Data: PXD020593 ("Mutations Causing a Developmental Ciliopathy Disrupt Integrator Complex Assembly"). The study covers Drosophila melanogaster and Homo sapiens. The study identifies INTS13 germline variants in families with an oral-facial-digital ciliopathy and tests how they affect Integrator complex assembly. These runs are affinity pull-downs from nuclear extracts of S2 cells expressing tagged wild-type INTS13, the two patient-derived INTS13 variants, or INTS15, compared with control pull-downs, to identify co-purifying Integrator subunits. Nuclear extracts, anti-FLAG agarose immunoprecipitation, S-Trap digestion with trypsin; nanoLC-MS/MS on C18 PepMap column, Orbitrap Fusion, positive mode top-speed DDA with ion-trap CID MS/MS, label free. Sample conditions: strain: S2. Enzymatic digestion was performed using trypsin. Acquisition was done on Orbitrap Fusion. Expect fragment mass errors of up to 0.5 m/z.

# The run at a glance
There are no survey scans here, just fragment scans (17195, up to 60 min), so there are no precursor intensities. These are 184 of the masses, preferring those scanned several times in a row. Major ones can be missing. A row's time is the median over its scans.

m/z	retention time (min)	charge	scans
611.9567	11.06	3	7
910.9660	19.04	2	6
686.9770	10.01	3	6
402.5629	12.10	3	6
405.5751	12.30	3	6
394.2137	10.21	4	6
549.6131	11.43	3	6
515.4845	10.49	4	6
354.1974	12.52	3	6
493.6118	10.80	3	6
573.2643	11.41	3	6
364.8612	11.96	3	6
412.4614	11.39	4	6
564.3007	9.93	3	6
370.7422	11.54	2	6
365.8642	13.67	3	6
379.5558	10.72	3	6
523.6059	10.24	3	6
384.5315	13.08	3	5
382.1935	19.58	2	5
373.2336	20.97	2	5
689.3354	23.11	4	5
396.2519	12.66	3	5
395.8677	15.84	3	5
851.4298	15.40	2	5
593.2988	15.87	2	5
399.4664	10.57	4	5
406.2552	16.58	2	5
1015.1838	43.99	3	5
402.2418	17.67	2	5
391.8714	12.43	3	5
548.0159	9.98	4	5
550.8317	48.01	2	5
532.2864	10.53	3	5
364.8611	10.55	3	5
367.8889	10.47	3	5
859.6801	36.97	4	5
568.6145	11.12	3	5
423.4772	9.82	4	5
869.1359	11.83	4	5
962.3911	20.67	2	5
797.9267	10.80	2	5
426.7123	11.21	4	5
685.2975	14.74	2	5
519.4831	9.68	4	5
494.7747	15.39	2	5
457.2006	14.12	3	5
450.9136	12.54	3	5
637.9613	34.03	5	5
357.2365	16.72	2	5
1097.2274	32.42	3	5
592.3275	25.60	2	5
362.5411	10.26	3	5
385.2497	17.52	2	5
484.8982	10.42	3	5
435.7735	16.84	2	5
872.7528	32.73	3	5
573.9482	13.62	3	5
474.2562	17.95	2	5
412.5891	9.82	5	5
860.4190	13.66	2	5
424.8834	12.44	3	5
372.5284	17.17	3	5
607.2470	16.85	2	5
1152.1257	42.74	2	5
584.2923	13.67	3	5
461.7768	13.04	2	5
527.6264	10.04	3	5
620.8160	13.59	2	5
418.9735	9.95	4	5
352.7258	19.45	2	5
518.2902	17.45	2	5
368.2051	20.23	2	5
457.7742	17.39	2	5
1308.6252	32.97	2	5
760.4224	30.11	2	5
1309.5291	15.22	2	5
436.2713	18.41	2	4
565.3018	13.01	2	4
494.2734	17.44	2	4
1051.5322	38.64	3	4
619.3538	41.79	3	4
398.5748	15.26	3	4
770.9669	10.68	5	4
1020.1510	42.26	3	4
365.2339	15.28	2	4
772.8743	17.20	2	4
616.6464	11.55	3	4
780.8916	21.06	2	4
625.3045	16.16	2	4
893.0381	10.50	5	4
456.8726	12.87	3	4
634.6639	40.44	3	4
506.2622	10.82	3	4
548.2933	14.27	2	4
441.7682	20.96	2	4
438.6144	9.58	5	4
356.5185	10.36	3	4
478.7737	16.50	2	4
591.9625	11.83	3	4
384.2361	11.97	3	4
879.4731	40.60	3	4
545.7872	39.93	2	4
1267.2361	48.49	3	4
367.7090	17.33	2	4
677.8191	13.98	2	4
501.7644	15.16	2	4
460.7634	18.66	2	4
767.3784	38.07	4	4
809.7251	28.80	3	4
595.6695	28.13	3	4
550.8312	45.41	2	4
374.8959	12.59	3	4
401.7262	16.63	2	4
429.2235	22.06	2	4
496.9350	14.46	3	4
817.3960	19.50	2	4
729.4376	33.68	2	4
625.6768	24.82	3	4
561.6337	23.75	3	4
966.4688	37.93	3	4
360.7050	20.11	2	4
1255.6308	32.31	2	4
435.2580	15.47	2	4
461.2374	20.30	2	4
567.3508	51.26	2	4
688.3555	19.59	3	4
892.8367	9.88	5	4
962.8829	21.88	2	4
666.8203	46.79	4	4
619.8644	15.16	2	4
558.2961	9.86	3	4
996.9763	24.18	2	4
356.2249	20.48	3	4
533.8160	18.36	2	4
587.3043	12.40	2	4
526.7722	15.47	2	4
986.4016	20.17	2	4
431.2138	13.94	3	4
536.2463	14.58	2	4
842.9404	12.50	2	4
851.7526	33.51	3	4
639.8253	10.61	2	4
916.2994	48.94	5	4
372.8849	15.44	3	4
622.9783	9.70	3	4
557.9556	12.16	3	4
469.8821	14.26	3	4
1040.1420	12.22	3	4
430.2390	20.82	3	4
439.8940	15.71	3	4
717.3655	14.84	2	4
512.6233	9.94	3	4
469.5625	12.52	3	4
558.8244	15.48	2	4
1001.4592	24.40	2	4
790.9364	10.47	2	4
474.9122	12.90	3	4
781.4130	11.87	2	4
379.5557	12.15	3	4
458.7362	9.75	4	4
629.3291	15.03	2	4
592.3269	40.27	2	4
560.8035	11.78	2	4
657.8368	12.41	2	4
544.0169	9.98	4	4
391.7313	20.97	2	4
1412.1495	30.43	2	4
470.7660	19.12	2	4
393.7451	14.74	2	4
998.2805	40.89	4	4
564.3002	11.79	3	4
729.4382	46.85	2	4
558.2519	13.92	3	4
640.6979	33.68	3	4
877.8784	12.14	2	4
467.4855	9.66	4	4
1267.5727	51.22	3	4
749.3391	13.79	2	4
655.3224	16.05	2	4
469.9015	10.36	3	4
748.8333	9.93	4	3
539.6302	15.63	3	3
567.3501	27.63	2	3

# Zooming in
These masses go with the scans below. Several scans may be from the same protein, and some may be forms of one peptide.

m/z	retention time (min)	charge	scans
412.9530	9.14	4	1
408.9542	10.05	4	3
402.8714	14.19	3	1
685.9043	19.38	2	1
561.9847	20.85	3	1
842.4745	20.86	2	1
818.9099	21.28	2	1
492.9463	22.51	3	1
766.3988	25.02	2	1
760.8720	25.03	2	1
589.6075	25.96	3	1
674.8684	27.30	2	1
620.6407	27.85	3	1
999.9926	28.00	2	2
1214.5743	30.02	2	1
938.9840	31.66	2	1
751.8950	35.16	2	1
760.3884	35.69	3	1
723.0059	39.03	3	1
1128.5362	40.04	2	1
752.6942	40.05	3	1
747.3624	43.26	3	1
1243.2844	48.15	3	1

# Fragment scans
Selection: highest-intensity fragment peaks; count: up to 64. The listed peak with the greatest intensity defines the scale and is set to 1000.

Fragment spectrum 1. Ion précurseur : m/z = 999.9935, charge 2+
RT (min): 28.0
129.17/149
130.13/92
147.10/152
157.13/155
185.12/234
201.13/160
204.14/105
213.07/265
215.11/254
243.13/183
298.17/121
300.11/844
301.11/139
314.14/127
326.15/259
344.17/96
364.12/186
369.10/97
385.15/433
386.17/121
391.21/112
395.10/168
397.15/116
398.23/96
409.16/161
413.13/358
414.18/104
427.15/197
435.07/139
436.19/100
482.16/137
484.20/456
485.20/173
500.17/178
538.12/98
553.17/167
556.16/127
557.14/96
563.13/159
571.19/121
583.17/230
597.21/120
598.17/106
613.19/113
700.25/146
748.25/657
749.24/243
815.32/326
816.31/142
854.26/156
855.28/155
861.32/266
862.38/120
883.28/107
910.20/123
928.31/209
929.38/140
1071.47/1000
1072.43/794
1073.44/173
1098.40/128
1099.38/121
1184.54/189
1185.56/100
Candidates, best first:
* SPDISAEDLPLLGQQAC[+57.0215]GK	near certain, 99%
Source protein: FI03247p (CG13151-RA, C5WLU7)
Identified fragments:
1071.47	y10+
300.11	b3+
1072.43	y10+ isotope
748.25	y7+
385.15	a4+
413.13	b4+
815.32	b8+
861.32	y8+
749.24	y7+ isotope
185.12	b2+
928.31	b9+
1184.54	y11+
364.12	y3+
500.17	b5+
395.10	b4-H2O+
553.17	b6-H2O+
563.13	y5+
157.13	a2+
147.10	y1+
700.25	b7+
816.31	b8+ isotope
929.38	b9+ isotope
435.07	y4+
482.16	b5-H2O+
571.19	b6+
862.38	y8+ isotope
204.14	y2+
414.18	b4+ isotope
1185.56	y11+ isotope

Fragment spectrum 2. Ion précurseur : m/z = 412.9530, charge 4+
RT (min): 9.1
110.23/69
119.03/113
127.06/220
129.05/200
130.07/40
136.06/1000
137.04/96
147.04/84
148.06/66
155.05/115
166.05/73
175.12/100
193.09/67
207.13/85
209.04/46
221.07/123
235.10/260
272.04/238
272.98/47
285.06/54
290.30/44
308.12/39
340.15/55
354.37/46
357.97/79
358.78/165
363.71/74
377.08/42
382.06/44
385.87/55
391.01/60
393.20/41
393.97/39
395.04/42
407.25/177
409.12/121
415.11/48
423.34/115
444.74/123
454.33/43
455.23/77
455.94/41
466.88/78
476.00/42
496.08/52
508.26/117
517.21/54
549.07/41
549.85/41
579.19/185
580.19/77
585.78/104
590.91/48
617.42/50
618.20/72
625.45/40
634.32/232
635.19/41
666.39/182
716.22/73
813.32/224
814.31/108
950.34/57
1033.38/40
Candidates, best first:
* YGPPHM[+15.9949]HPHAVHPR	near certain, 99%
Source protein: RNA-binding protein spenito (nito, Q7KMJ6)
Identified fragments:
136.06	immonium Y
272.04	y2+
813.32	y7+
579.19	y5+
666.39	y11++
407.25	y7++
358.78	y6++
221.07	b2+
444.74	y11+++
409.12	y3+
508.26	y4+
814.31	y7+ isotope
175.12	y1+
580.19	y5+ isotope
716.22	y6+
193.09	a2+
950.34	y8+
415.11	b4+

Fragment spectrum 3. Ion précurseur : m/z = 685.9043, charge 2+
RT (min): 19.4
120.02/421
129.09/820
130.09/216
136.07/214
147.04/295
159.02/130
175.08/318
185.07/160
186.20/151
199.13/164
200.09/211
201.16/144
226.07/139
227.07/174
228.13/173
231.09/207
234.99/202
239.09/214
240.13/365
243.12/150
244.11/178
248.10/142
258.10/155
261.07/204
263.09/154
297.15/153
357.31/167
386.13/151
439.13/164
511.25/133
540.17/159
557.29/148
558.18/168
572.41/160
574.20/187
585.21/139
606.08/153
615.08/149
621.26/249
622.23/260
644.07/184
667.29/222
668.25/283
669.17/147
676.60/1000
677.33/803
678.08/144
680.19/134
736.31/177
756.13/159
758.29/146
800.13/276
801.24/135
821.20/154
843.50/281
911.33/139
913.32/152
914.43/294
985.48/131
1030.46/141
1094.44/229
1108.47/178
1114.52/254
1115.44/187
Candidates, best first:
* QKEAAGVISLLNK	near certain, 99%
Source protein: RNA-binding protein spenito (nito, Q7KMJ6)
Identified fragments:
676.60	precursor-H2O++
129.09	y1-H2O+
240.13	b2-NH3+
147.04	y1+
914.43	y9+
843.50	y8+
1114.52	y11+
667.29	b7-NH3+
239.09	b2-H2O+
261.07	y2+
1115.44	y11+ isotope
574.20	y5+
439.13	b4-H2O+
386.13	b3+
243.12	y2-H2O+
585.21	b6+
511.25	b5-NH3+
985.48	y10+

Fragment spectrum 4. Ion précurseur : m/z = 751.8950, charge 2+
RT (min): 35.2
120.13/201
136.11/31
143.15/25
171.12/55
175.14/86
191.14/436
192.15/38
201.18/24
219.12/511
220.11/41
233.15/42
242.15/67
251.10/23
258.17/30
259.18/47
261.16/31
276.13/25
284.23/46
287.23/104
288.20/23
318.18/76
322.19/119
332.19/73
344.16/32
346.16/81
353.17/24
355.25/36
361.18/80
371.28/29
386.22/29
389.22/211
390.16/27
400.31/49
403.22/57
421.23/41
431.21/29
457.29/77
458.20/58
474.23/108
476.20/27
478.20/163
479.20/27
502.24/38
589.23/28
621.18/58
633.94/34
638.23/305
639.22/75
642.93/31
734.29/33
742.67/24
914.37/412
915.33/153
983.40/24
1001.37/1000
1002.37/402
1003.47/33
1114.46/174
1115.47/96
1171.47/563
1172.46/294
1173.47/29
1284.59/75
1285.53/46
Candidates, best first:
* AFLGLSYLC[+57.0215]GVFR	near certain, 99%
Source protein: FI03247p (CG13151-RA, C5WLU7)
Identified fragments:
1001.37	y8+
1171.47	y10+
219.12	b2+
191.14	a2+
914.37	y7+
1002.37	y8+ isotope
638.23	y5+
1172.46	y10+ isotope
389.22	b4+
120.13	immonium F
1114.46	y9+
478.20	y4+
915.33	y7+ isotope
322.19	y2+
474.23	a5+
1115.47	y9+ isotope
175.14	y1+
361.18	a4+
639.22	y5+ isotope
1284.59	y11+
332.19	b3+
621.18	y5-NH3+
403.22	y3-H2O+
1285.53	y11+ isotope
421.23	y3+
502.24	b5+
642.93	y11++
136.11	immonium Y
371.28	b4-H2O+
589.23	b6+
390.16	b4+ isotope
479.20	y4+ isotope
201.18	b2-H2O+
983.40	y8-H2O+

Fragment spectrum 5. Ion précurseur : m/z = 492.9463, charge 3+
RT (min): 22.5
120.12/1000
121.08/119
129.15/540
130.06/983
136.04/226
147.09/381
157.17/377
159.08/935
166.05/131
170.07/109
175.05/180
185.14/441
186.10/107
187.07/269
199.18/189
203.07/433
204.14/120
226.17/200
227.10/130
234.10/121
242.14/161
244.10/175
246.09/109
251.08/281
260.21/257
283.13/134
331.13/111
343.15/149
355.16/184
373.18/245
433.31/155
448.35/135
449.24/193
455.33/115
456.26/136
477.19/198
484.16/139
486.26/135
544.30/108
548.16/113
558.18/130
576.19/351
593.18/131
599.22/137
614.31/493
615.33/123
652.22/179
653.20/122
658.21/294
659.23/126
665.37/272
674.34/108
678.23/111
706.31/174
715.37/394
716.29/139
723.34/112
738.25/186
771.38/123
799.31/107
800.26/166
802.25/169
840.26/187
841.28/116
Candidates, best first:
* KC[+57.0215]STVWTGALILK	near certain, 99%
Source protein: RNA-binding protein spenito (nito, Q7KMJ6)
Identified fragments:
159.08	immonium W
614.31	y6+
715.37	y7+
147.09	y1+
576.19	b5+
260.21	y2+
373.18	y3+
477.19	b4+
355.16	y3-H2O+
242.14	y2-H2O+
716.29	y7+ isotope
486.26	y4+
558.18	b5-H2O+
615.33	y6+ isotope
548.16	a5+

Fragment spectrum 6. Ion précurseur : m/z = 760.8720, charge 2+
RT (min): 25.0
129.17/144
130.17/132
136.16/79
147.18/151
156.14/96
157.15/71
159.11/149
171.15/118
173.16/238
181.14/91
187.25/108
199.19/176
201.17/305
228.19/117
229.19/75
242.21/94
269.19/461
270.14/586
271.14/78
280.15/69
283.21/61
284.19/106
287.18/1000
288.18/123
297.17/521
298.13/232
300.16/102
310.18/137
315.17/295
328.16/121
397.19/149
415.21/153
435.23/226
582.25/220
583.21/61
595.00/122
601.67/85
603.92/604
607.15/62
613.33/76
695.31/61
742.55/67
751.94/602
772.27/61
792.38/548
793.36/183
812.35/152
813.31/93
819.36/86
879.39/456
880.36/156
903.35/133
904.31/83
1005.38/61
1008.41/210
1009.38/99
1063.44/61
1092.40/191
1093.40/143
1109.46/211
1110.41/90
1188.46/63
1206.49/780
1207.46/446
Candidates, best first:
* QWPTESPLFGGSSK	near certain, 98%
Source protein: FI03247p (CG13151-RA, C5WLU7)
Identified fragments:
287.18	a2+
1206.49	y12+
603.92	y12++
751.94	precursor-H2O++
792.38	y8+
297.17	b2-H2O+
879.39	y9+
1207.46	y12+ isotope
315.17	b2+
435.23	y5+
582.25	y6+
1109.46	y11+
1008.41	y10+
793.36	y8+ isotope
880.36	y9+ isotope
147.18	y1+
397.19	y8++
159.11	immonium W
1009.38	y10+ isotope
1110.41	y11+ isotope
1188.46	y12-H2O+
583.21	y6+ isotope
695.31	y7+

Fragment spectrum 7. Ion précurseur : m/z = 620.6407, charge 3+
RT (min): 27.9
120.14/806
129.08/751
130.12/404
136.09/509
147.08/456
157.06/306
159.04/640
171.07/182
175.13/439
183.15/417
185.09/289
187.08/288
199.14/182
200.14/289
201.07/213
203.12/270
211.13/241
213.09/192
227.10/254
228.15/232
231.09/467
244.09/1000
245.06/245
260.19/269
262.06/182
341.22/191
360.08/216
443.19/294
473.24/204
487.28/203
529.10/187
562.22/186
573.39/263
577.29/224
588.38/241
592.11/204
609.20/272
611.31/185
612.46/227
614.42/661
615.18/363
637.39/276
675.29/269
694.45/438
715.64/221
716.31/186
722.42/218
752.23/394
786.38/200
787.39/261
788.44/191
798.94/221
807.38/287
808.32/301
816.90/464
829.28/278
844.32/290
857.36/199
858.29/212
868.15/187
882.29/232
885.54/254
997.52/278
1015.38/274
Candidates, best first:
* QVEDNELFYFRPFR	near certain, 99%
Source protein: Membrane-associated protein Hem (Hem, P55162)
Identified fragments:
120.14	immonium F
136.09	immonium Y
816.90	y12++
175.13	y1+
752.23	y11++
157.06	y1-H2O+
200.14	a2+
573.39	y8++
885.54	y6+
211.13	b2-NH3+
722.42	y5+

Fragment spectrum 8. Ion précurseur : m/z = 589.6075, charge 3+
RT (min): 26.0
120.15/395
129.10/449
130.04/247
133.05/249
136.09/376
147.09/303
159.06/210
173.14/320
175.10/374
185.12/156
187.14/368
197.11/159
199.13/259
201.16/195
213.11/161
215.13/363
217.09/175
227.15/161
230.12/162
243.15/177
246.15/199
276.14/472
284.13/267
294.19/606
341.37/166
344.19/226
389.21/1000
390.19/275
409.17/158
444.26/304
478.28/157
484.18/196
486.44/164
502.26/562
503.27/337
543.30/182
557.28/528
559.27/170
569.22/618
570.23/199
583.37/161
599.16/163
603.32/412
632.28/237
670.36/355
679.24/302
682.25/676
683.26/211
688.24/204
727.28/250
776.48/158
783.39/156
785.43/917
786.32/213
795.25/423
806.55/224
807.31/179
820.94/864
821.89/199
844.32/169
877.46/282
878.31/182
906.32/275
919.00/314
Candidates, best first:
* C[+57.0215]PDKDVEQLIC[+57.0215]DFK	very likely, 95%
Source protein: FI03247p (CG13151-RA, C5WLU7)
Identified fragments:
682.25	y5+
569.22	y4+
294.19	y2+
276.14	y2-H2O+
129.10	y1-H2O+
795.25	y6+
120.15	immonium F
147.09	y1+
133.05	a1+
683.26	y5+ isotope
570.23	y4+ isotope
484.18	b4-NH3+
543.30	b9++
844.32	b7+
599.16	b5-NH3+
230.12	a2+
409.17	y3+

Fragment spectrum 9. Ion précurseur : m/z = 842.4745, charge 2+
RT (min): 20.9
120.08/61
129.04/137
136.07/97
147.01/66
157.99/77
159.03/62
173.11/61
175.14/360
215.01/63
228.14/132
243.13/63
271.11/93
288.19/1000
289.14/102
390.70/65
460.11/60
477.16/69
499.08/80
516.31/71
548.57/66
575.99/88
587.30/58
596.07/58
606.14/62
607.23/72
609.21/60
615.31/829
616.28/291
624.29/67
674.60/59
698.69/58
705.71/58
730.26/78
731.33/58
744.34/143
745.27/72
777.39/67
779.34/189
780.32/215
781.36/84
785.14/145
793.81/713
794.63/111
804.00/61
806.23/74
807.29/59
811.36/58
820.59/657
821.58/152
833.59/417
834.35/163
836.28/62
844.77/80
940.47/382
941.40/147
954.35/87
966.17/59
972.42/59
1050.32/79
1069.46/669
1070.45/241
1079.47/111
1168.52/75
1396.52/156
Candidates, best first:
* TATSVQRPLDVVELR	near certain, 99%
Source protein: FI03247p (CG13151-RA, C5WLU7)
Identified fragments:
288.19	y2+
615.31	y5+
1069.46	b10+
833.59	precursor-H2O++
940.47	y8+
175.14	y1+
616.28	y5+ isotope
1070.45	b10+ isotope
941.40	y8+ isotope
744.34	b7+
1079.47	y9-NH3+
271.11	y2-NH3+
954.35	b9+
730.26	y6+
157.99	y1-NH3+
1168.52	b11+
745.27	b7+ isotope
516.31	y4+
173.11	b2+
460.11	b5+

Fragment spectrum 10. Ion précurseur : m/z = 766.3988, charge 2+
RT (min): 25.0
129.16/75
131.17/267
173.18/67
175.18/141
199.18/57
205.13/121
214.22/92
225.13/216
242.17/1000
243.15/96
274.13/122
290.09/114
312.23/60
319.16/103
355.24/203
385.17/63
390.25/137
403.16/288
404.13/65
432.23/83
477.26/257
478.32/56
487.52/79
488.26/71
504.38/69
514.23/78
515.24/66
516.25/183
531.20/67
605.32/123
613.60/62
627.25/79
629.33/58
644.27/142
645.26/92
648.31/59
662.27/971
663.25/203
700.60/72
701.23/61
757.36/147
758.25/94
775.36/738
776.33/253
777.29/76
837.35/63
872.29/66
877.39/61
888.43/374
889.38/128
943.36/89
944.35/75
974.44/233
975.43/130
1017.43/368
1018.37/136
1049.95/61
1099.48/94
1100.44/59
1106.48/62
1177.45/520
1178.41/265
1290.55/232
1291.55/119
Candidates, best first:
* LQIC[+57.0215]EILGQSSQR	near certain, 99%
Source protein: FI03247p (CG13151-RA, C5WLU7)
Identified fragments:
242.17	b2+
662.27	y6+
775.36	y7+
1177.45	y10+
888.43	y8+
1017.43	y9+
1178.41	y10+ isotope
477.26	y4+
776.33	y7+ isotope
1290.55	y11+
225.13	b2-NH3+
355.24	b3+
663.25	y6+ isotope
644.27	b5+
175.18	y1+
390.25	y3+
1018.37	y9+ isotope
889.38	y8+ isotope
605.32	y5+
1291.55	y11+ isotope
214.22	a2+
627.25	b5-NH3+
515.24	b4+
478.32	y4+ isotope

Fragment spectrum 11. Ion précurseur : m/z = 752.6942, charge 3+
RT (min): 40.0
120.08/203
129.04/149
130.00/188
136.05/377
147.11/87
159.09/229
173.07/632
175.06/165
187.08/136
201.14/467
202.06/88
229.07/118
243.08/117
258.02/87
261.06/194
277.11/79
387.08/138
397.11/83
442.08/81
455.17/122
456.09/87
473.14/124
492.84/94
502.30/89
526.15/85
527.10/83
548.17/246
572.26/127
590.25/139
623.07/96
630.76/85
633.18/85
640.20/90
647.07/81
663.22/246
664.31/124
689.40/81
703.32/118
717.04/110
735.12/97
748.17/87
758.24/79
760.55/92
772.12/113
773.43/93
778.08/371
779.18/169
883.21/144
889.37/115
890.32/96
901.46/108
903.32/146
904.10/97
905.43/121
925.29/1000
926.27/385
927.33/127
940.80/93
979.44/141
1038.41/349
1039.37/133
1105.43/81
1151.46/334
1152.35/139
Candidates, best first:
* TVSNAVEAWM[+15.9949]LLFDDEMLR	near certain, 99%
Source protein: FI03247p (CG13151-RA, C5WLU7)
Identified fragments:
925.29	y7+
173.07	a2+
201.14	b2+
926.27	y7+ isotope
778.08	y12++ or y6+
1038.41	y8+
1151.46	y9+
663.22	y5+
548.17	y4+
159.09	immonium W
120.08	immonium F
175.06	y1+
1152.35	y9+ isotope
1039.37	y8+ isotope
572.26	b6+
664.31	y5+ isotope
473.14	b5+
455.17	b5-H2O+
1105.43	b10+

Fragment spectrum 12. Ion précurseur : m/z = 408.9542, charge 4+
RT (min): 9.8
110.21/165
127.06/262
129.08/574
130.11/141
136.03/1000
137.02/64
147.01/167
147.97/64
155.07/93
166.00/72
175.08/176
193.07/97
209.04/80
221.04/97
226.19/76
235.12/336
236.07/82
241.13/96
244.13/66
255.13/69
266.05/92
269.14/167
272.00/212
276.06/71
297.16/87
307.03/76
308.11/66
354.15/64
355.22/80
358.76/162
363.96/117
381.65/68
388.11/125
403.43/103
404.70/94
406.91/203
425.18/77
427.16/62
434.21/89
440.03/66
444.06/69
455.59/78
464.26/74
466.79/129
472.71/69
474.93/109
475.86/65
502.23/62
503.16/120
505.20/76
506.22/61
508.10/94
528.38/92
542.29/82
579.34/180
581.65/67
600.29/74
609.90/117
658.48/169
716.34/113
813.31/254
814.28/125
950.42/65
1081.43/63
Against scan 2, the neutral mass is about 16.00 Da lighter. Shared peaks include that scan's b2+, y1+, y5+, y6+, y6++, y7+ and y8+. Moved by the same mass, divided by the ion's charge: that scan's y11++ to 658.48.
Candidates, best first:
* YGPPHMHPHAVHPR	near certain, 99%
Source protein: RNA-binding protein spenito (nito, Q7KMJ6)
Identified fragments:
136.03	immonium Y
813.31	y7+
272.00	y2+ or y7+++
406.91	y10+++ or y7++
579.34	y5+
175.08	y1+
658.48	y11++
358.76	y6++
814.28	y7+ isotope
609.90	y10++
716.34	y6+
221.04	b2+
193.07	a2+
404.70	precursor-H2O++++
950.42	y8+
1081.43	y9+

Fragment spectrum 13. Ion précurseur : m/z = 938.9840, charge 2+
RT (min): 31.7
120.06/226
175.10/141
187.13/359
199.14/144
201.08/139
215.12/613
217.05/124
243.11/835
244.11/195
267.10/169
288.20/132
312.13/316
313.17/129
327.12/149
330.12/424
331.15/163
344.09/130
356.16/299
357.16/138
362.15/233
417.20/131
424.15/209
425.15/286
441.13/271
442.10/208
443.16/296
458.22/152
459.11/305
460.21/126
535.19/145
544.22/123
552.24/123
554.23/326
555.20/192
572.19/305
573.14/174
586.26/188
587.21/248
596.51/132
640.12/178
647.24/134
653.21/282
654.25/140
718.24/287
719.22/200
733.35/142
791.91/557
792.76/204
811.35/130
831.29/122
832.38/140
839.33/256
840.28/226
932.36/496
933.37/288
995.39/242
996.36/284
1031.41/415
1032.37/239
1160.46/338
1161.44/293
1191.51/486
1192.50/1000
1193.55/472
Candidates, best first:
* TLFAGNLEVTIADDELR	near certain, 99%
Source protein: RNA-binding protein spenito (nito, Q7KMJ6)
Identified fragments:
215.12	b2+
932.36	y8+
1031.41	y9+
187.13	a2+
1160.46	y10+
1161.44	y10+ isotope
933.37	y8+ isotope
718.24	y6+
587.21	b6-NH3+
1032.37	y9+ isotope
362.15	b3+
120.06	immonium F
586.26	b6-H2O+
175.10	y1+
647.24	y5+
288.20	y2+
417.20	y3+
344.09	b3-H2O+
831.29	y7+

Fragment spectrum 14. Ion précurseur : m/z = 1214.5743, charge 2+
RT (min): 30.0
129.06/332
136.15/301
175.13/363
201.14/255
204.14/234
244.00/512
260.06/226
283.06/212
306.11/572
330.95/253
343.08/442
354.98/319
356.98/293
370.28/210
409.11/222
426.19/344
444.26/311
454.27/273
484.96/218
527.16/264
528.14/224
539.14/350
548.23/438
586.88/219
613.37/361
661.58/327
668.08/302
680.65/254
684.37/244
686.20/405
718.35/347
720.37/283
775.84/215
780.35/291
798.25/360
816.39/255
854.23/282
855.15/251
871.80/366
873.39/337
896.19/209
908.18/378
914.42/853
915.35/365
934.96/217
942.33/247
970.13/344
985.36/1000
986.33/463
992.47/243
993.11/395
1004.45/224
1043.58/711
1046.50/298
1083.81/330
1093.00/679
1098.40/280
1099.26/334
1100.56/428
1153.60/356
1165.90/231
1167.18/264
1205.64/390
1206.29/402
Candidates, best first:
* NEVTLEFHQNDDAPVGLLEMR isolated at M+1	very likely, 90%
Source protein: FACT complex subunit Ssrp1 (Ssrp, Q05344)
Identified fragments:
985.36	y9+
914.42	y8+
1093.00	y19++
306.11	y2+
244.00	b2+
986.33	y9+ isotope
343.08	b3+
548.23	y4+
1100.56	y10+
686.20	b6+
871.80	y15++
915.35	y8+ isotope
175.13	y1+
539.14	b5-H2O+
718.35	y6+
426.19	b4-H2O+
444.26	b4+
720.37	y13-H2O++
1098.40	b9+
816.39	b7-NH3+
942.33	a8+
992.47	y17++

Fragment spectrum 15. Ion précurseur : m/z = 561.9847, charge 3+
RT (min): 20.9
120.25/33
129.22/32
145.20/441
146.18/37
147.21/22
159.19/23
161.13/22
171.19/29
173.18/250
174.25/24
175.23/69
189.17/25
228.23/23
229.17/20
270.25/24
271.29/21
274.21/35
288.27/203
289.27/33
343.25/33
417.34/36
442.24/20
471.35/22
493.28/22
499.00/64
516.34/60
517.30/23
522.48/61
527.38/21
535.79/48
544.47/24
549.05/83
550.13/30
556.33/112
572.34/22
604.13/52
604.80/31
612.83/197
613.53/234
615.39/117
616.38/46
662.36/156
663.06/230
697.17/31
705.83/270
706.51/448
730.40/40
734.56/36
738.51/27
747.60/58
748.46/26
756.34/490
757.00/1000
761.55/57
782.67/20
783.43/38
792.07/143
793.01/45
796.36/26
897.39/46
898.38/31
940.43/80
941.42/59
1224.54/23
The same neutral mass as scan 9, in a different charge state and at about the same time. The peaks in common include scan 9's b2+, y1+, y2+, y4+, y5+ and y6+.
Candidates, best first:
* TATSVQRPLDVVELR	near certain, 99%
Source protein: FI03247p (CG13151-RA, C5WLU7)
Identified fragments:
756.34	y13++
145.20	a2+
705.83	y12++
173.18	b2+
288.27	y2+
612.83	y10++
662.36	y11++
792.07	y14++
615.39	y5+
556.33	precursor-H2O+++
549.05	y9++
175.23	y1+
516.34	y4+
616.38	y5+ isotope
730.40	y6+
417.34	y3+
274.21	b3+
343.25	b4-H2O+
270.25	y2-H2O+
517.30	y4+ isotope

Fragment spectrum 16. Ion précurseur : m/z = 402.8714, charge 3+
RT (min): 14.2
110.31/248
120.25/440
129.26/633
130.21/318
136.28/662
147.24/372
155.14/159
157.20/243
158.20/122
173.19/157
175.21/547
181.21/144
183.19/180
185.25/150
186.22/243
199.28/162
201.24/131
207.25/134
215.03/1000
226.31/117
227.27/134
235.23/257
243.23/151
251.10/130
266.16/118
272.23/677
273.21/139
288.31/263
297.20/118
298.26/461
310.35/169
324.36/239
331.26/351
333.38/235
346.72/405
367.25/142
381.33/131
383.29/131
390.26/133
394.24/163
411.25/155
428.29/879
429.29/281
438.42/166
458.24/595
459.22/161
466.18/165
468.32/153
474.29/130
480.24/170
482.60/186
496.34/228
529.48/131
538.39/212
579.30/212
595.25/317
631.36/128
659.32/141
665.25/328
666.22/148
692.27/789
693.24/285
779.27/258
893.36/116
Candidates, best first:
* LEANSPHWPR	near certain, 99%
Source protein: FI03247p (CG13151-RA, C5WLU7)
Identified fragments:
215.03	a2+
428.29	b4+
692.27	y5+
272.23	y2+
458.24	y3+
175.21	y1+
346.72	y5++
595.25	y4+
693.24	y5+ isotope
429.29	b4+ isotope
779.27	y6+
482.60	y8++
459.22	y3+ isotope
411.25	b4-NH3+
468.32	b8++
243.23	b2+
390.26	y6++
893.36	y7+

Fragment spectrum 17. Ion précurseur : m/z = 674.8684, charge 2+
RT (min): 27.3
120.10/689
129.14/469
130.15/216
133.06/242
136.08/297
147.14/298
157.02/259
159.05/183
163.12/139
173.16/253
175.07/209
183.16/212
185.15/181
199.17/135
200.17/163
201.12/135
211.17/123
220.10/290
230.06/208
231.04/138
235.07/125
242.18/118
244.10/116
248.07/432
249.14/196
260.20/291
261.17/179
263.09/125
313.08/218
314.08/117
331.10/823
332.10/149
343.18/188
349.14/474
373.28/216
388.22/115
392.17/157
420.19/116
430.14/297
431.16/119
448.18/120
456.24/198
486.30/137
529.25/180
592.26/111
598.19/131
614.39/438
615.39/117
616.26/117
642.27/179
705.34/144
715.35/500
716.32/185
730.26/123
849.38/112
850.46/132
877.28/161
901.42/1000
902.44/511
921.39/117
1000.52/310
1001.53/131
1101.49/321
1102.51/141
Relative to scan 5, the neutral mass is about 128.09 Da lighter. The peaks in common include scan 5's y1+, y2+, y3+, y4+, y6+ and y7+. Shifted by that mass: that scan's b4+ to 349.14 (b3+ here), b5+ to 448.18 (b4+ here).
Candidates, best first:
* C[+57.0215]STVWTGALILK	near certain, 99%
Source protein: RNA-binding protein spenito (nito, Q7KMJ6)
Identified fragments:
901.42	y8+
331.10	b3-H2O+
902.44	y8+ isotope
715.35	y7+
349.14	b3+
129.14	y1-H2O+
614.39	y6+
248.07	b2+
1101.49	y10+
1000.52	y9+
147.14	y1+
430.14	b4-H2O+
260.20	y2+
220.10	a2+
133.06	a1+
373.28	y3+
230.06	b2-H2O+
716.32	y7+ isotope
159.05	immonium W
1102.51	y10+ isotope
486.30	y4+
1001.53	y9+ isotope
448.18	b4+
431.16	b4-H2O+ isotope
242.18	y2-H2O+
615.39	y6+ isotope
420.19	a4+

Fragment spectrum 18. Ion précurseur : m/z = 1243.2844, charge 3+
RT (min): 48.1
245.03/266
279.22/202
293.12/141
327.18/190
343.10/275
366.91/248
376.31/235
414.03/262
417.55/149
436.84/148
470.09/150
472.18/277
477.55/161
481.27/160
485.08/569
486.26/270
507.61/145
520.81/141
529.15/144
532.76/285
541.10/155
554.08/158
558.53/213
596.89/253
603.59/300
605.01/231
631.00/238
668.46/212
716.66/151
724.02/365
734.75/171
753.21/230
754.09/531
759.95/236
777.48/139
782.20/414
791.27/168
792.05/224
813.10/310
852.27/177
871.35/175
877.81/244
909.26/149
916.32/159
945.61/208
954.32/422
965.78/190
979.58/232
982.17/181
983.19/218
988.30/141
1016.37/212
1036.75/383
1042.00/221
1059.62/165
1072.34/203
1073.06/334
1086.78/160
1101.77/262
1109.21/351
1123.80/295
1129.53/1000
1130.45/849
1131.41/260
Candidates, best first: no reliable match

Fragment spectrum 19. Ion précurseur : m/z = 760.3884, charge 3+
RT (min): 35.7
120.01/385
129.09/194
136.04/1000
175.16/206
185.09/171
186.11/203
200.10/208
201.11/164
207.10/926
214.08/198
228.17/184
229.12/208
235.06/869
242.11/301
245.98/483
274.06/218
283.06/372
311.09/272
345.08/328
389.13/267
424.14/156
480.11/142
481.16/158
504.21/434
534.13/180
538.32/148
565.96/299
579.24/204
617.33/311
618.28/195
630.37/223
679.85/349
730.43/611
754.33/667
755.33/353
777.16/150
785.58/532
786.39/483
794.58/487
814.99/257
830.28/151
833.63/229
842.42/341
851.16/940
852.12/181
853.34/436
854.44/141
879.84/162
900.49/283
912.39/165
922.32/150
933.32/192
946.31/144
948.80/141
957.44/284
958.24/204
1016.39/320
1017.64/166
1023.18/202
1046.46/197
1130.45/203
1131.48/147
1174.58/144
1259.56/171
Candidates, best first:
* AYMNVLQTVENYVHIDITR	near certain, 99%
Source protein: Membrane-associated protein Hem (Hem, P55162)
Identified fragments:
136.04	immonium Y
851.16	y14++
207.10	a2+
235.06	b2+
754.33	y6+
730.43	y12++
794.58	y13++
853.34	y7+
504.21	y4+
755.33	y6+ isotope
679.85	y11++
1016.39	y8+
617.33	y5+
565.96	y9++
957.44	y16++
900.49	y15++
389.13	y3+
630.37	y10++
175.16	y1+
579.24	b5+
1130.45	y9+
1023.18	y17++
1259.56	y10+
879.84	b15-NH3++ or b15-H2O++
946.31	b16++
480.11	b4+
854.44	y7+ isotope

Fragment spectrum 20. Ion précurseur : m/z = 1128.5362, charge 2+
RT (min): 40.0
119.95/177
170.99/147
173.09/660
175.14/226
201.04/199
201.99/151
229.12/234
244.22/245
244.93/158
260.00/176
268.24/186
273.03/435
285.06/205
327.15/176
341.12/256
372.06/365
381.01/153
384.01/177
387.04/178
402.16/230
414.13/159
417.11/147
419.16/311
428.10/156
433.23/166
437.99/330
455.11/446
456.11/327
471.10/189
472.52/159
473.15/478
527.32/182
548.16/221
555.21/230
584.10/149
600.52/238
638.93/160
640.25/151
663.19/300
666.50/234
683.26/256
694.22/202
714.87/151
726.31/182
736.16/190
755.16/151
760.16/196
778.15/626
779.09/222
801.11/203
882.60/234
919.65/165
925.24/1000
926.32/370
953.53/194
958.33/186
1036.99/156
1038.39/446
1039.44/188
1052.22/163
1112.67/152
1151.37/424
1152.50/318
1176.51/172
Same neutral mass as scan 11, at another charge and at about the same time. The peaks in common include that scan's b2+, b5+, y1+, y4+, y5+, y7+, y8+ and y9+.
Candidates, best first:
* TVSNAVEAWM[+15.9949]LLFDDEMLR	near certain, 99%
Source protein: FI03247p (CG13151-RA, C5WLU7)
Identified fragments:
925.24	y7+
173.09	a2+
778.15	y6+
473.15	b5+
1038.39	y8+
455.11	b5-H2O+
1151.37	y9+
926.32	y7+ isotope
1152.50	y9+ isotope
419.16	y3+
663.19	y5+
683.26	b7-H2O+
402.16	b4+
555.21	b6-NH3+
175.14	y1+
779.09	y6+ isotope
548.16	y4+
201.04	b2+
1039.44	y8+ isotope
958.33	b9+
384.01	b4-H2O+
119.95	immonium F
260.00	a3+

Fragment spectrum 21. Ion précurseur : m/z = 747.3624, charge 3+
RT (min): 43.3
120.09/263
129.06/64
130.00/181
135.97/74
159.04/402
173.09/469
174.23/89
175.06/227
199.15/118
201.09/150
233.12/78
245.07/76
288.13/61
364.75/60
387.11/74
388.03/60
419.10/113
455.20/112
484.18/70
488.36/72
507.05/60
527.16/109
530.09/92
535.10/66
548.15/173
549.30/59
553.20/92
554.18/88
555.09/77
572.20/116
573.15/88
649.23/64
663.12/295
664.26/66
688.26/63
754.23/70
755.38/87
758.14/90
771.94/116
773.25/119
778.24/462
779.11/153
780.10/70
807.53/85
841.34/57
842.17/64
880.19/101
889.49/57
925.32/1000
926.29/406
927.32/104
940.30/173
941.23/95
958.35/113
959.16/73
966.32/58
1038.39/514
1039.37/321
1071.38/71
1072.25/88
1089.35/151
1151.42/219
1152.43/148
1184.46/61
Compared with scan 20, the neutral mass is about 15.99 Da lighter. Recurring here: scan 20's y1+, y3+, y4+, y5+, y6+, y7+, y8+ and y9+.
Candidates, best first:
* TVSNAVEAWMLLFDDEMLR	near certain, 99%
Source protein: FI03247p (CG13151-RA, C5WLU7)
Identified fragments:
925.32	y7+
1038.39	y8+
173.09	a2+
778.24	y6+
926.29	y7+ isotope
159.04	immonium W
1039.37	y8+ isotope
663.12	y5+
120.09	immonium F
175.06	y1+
1151.42	y9+
548.15	y4+
940.30	b9-H2O+
779.11	y6+ isotope
1089.35	b10+
201.09	b2+
1152.43	y9+ isotope
572.20	b6+
958.35	b9+
419.10	y3+
455.20	b5-H2O+
941.23	b9-H2O+ isotope
530.09	y4-H2O+
959.16	b9+ isotope
1071.38	b10-H2O+
754.23	b8-H2O+
664.26	y5+ isotope
649.23	b12-H2O++
1184.46	b11-H2O+
549.30	y4+ isotope

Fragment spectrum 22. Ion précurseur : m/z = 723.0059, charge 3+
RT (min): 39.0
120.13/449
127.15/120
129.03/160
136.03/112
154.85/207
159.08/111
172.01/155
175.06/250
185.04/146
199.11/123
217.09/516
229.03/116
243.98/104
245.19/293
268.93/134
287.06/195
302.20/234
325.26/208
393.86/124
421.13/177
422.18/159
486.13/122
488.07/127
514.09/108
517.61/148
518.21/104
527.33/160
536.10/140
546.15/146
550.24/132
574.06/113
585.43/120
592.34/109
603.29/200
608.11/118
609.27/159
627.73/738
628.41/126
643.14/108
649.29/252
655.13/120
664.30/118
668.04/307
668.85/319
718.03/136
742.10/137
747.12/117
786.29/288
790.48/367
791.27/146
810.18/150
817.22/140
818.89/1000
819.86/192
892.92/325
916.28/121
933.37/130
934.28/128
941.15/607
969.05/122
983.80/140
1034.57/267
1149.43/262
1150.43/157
Candidates, best first:
* DGNPFGPFWDTFHIDFVR	near certain, 99%
Source protein: GDP-fucose protein O-fucosyltransferase 1 (O-fut1, Q9V6X7)
Identified fragments:
818.89	y13++
627.73	y15+++
941.15	y15++
120.13	immonium F
790.48	y12++
892.92	y14++
668.04	y10++
786.29	y6+
1034.57	y8+
1149.43	y9+
649.29	y5+
175.06	y1+
325.26	y5++
287.06	b3+
421.13	y3+
1150.43	y9+ isotope
536.10	y4+
742.10	y11++
268.93	b3-H2O+ or y4++
933.37	y7+
393.86	y6++
159.08	immonium W
514.09	b5-NH3+
518.21	y4-H2O+ or y8++

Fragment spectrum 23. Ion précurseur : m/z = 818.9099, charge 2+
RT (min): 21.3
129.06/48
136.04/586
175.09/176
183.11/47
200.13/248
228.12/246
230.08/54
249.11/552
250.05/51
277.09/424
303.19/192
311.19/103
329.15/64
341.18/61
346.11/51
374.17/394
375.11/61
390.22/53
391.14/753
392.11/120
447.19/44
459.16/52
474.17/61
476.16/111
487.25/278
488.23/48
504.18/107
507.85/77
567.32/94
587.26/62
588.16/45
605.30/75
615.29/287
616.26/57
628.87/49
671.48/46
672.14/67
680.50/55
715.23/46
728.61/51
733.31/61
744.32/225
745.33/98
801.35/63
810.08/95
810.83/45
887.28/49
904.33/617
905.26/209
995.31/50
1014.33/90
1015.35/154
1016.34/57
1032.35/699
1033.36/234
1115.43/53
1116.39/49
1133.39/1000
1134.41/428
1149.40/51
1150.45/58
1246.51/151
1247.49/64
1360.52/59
Candidates, best first:
* YLNLTQC[+57.0215]EQLAQR	near certain, 99%
Source protein: FI03247p (CG13151-RA, C5WLU7)
Identified fragments:
1133.39	y9+
391.14	b3+
1032.35	y8+
904.33	y7+
249.11	a2+
1134.41	y9+ isotope
277.09	b2+
374.17	y3+
615.29	y5+
487.25	y4+
1033.36	y8+ isotope
744.32	y6+
905.26	y7+ isotope
303.19	y2+
175.09	y1+
1015.35	y8-NH3+
1246.51	y10+
392.11	b3+ isotope
476.16	a4+
504.18	b4+
745.33	y6+ isotope
810.08	precursor-H2O++
567.32	y9++
1014.33	y8-H2O+
605.30	b5+
1247.49	y10+ isotope
587.26	b5-H2O+
375.11	y3+ isotope
733.31	b6+
1360.52	y11+
1150.45	b9+
1016.34	y8-NH3+ isotope
616.26	y5+ isotope
1115.43	y9-H2O+
887.28	y7-NH3+
488.23	y4+ isotope
715.23	b6-H2O+

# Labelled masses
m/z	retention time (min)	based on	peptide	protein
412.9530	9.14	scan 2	YGPPHM[+15.9949]HPHAVHPR	nito
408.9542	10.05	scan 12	YGPPHMHPHAVHPR	nito
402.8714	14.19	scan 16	LEANSPHWPR	FI03247p (C5WLU7)
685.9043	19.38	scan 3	QKEAAGVISLLNK	nito
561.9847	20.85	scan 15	TATSVQRPLDVVELR	FI03247p (C5WLU7)
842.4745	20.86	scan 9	TATSVQRPLDVVELR	FI03247p (C5WLU7)
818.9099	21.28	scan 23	YLNLTQC[+57.0215]EQLAQR	FI03247p (C5WLU7)
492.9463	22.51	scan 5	KC[+57.0215]STVWTGALILK	nito
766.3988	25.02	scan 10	LQIC[+57.0215]EILGQSSQR	FI03247p (C5WLU7)
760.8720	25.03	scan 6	QWPTESPLFGGSSK	FI03247p (C5WLU7)
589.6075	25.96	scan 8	C[+57.0215]PDKDVEQLIC[+57.0215]DFK	FI03247p (C5WLU7)
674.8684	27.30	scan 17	C[+57.0215]STVWTGALILK	nito
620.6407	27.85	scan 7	QVEDNELFYFRPFR	Hem
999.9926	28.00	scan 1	SPDISAEDLPLLGQQAC[+57.0215]GK	FI03247p (C5WLU7)
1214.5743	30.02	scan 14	NEVTLEFHQNDDAPVGLLEMR isolated at M+1	Ssrp
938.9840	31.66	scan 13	TLFAGNLEVTIADDELR	nito
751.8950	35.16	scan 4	AFLGLSYLC[+57.0215]GVFR	FI03247p (C5WLU7)
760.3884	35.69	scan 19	AYMNVLQTVENYVHIDITR	Hem
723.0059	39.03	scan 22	DGNPFGPFWDTFHIDFVR	O-fut1
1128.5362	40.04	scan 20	TVSNAVEAWM[+15.9949]LLFDDEMLR	FI03247p (C5WLU7)
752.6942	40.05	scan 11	TVSNAVEAWM[+15.9949]LLFDDEMLR	FI03247p (C5WLU7)
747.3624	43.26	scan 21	TVSNAVEAWMLLFDDEMLR	FI03247p (C5WLU7)
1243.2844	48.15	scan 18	not assigned	-

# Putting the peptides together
- Scans 1, 4, 6, 8, 9, 10, 11, 15, 16, 20, 21 and 23: 9 peptides of FI03247p (CG13151-RA, C5WLU7). These scans cover residues 141-159, 164-182, 197-224, 327-340, 352-364, 372-395 and 517-529 of its 625 residues.
- Scans 2, 3, 5, 12, 13 and 17: 5 peptides of RNA-binding protein spenito (nito, Q7KMJ6). These scans cover residues 224-237, 315-331, 630-642 and 733-745 of its 793 residues.
- Scans 7 and 19: 2 peptides of Membrane-associated protein Hem (Hem, P55162). These scans cover residues 474-487 and 745-763 of its 1126 residues.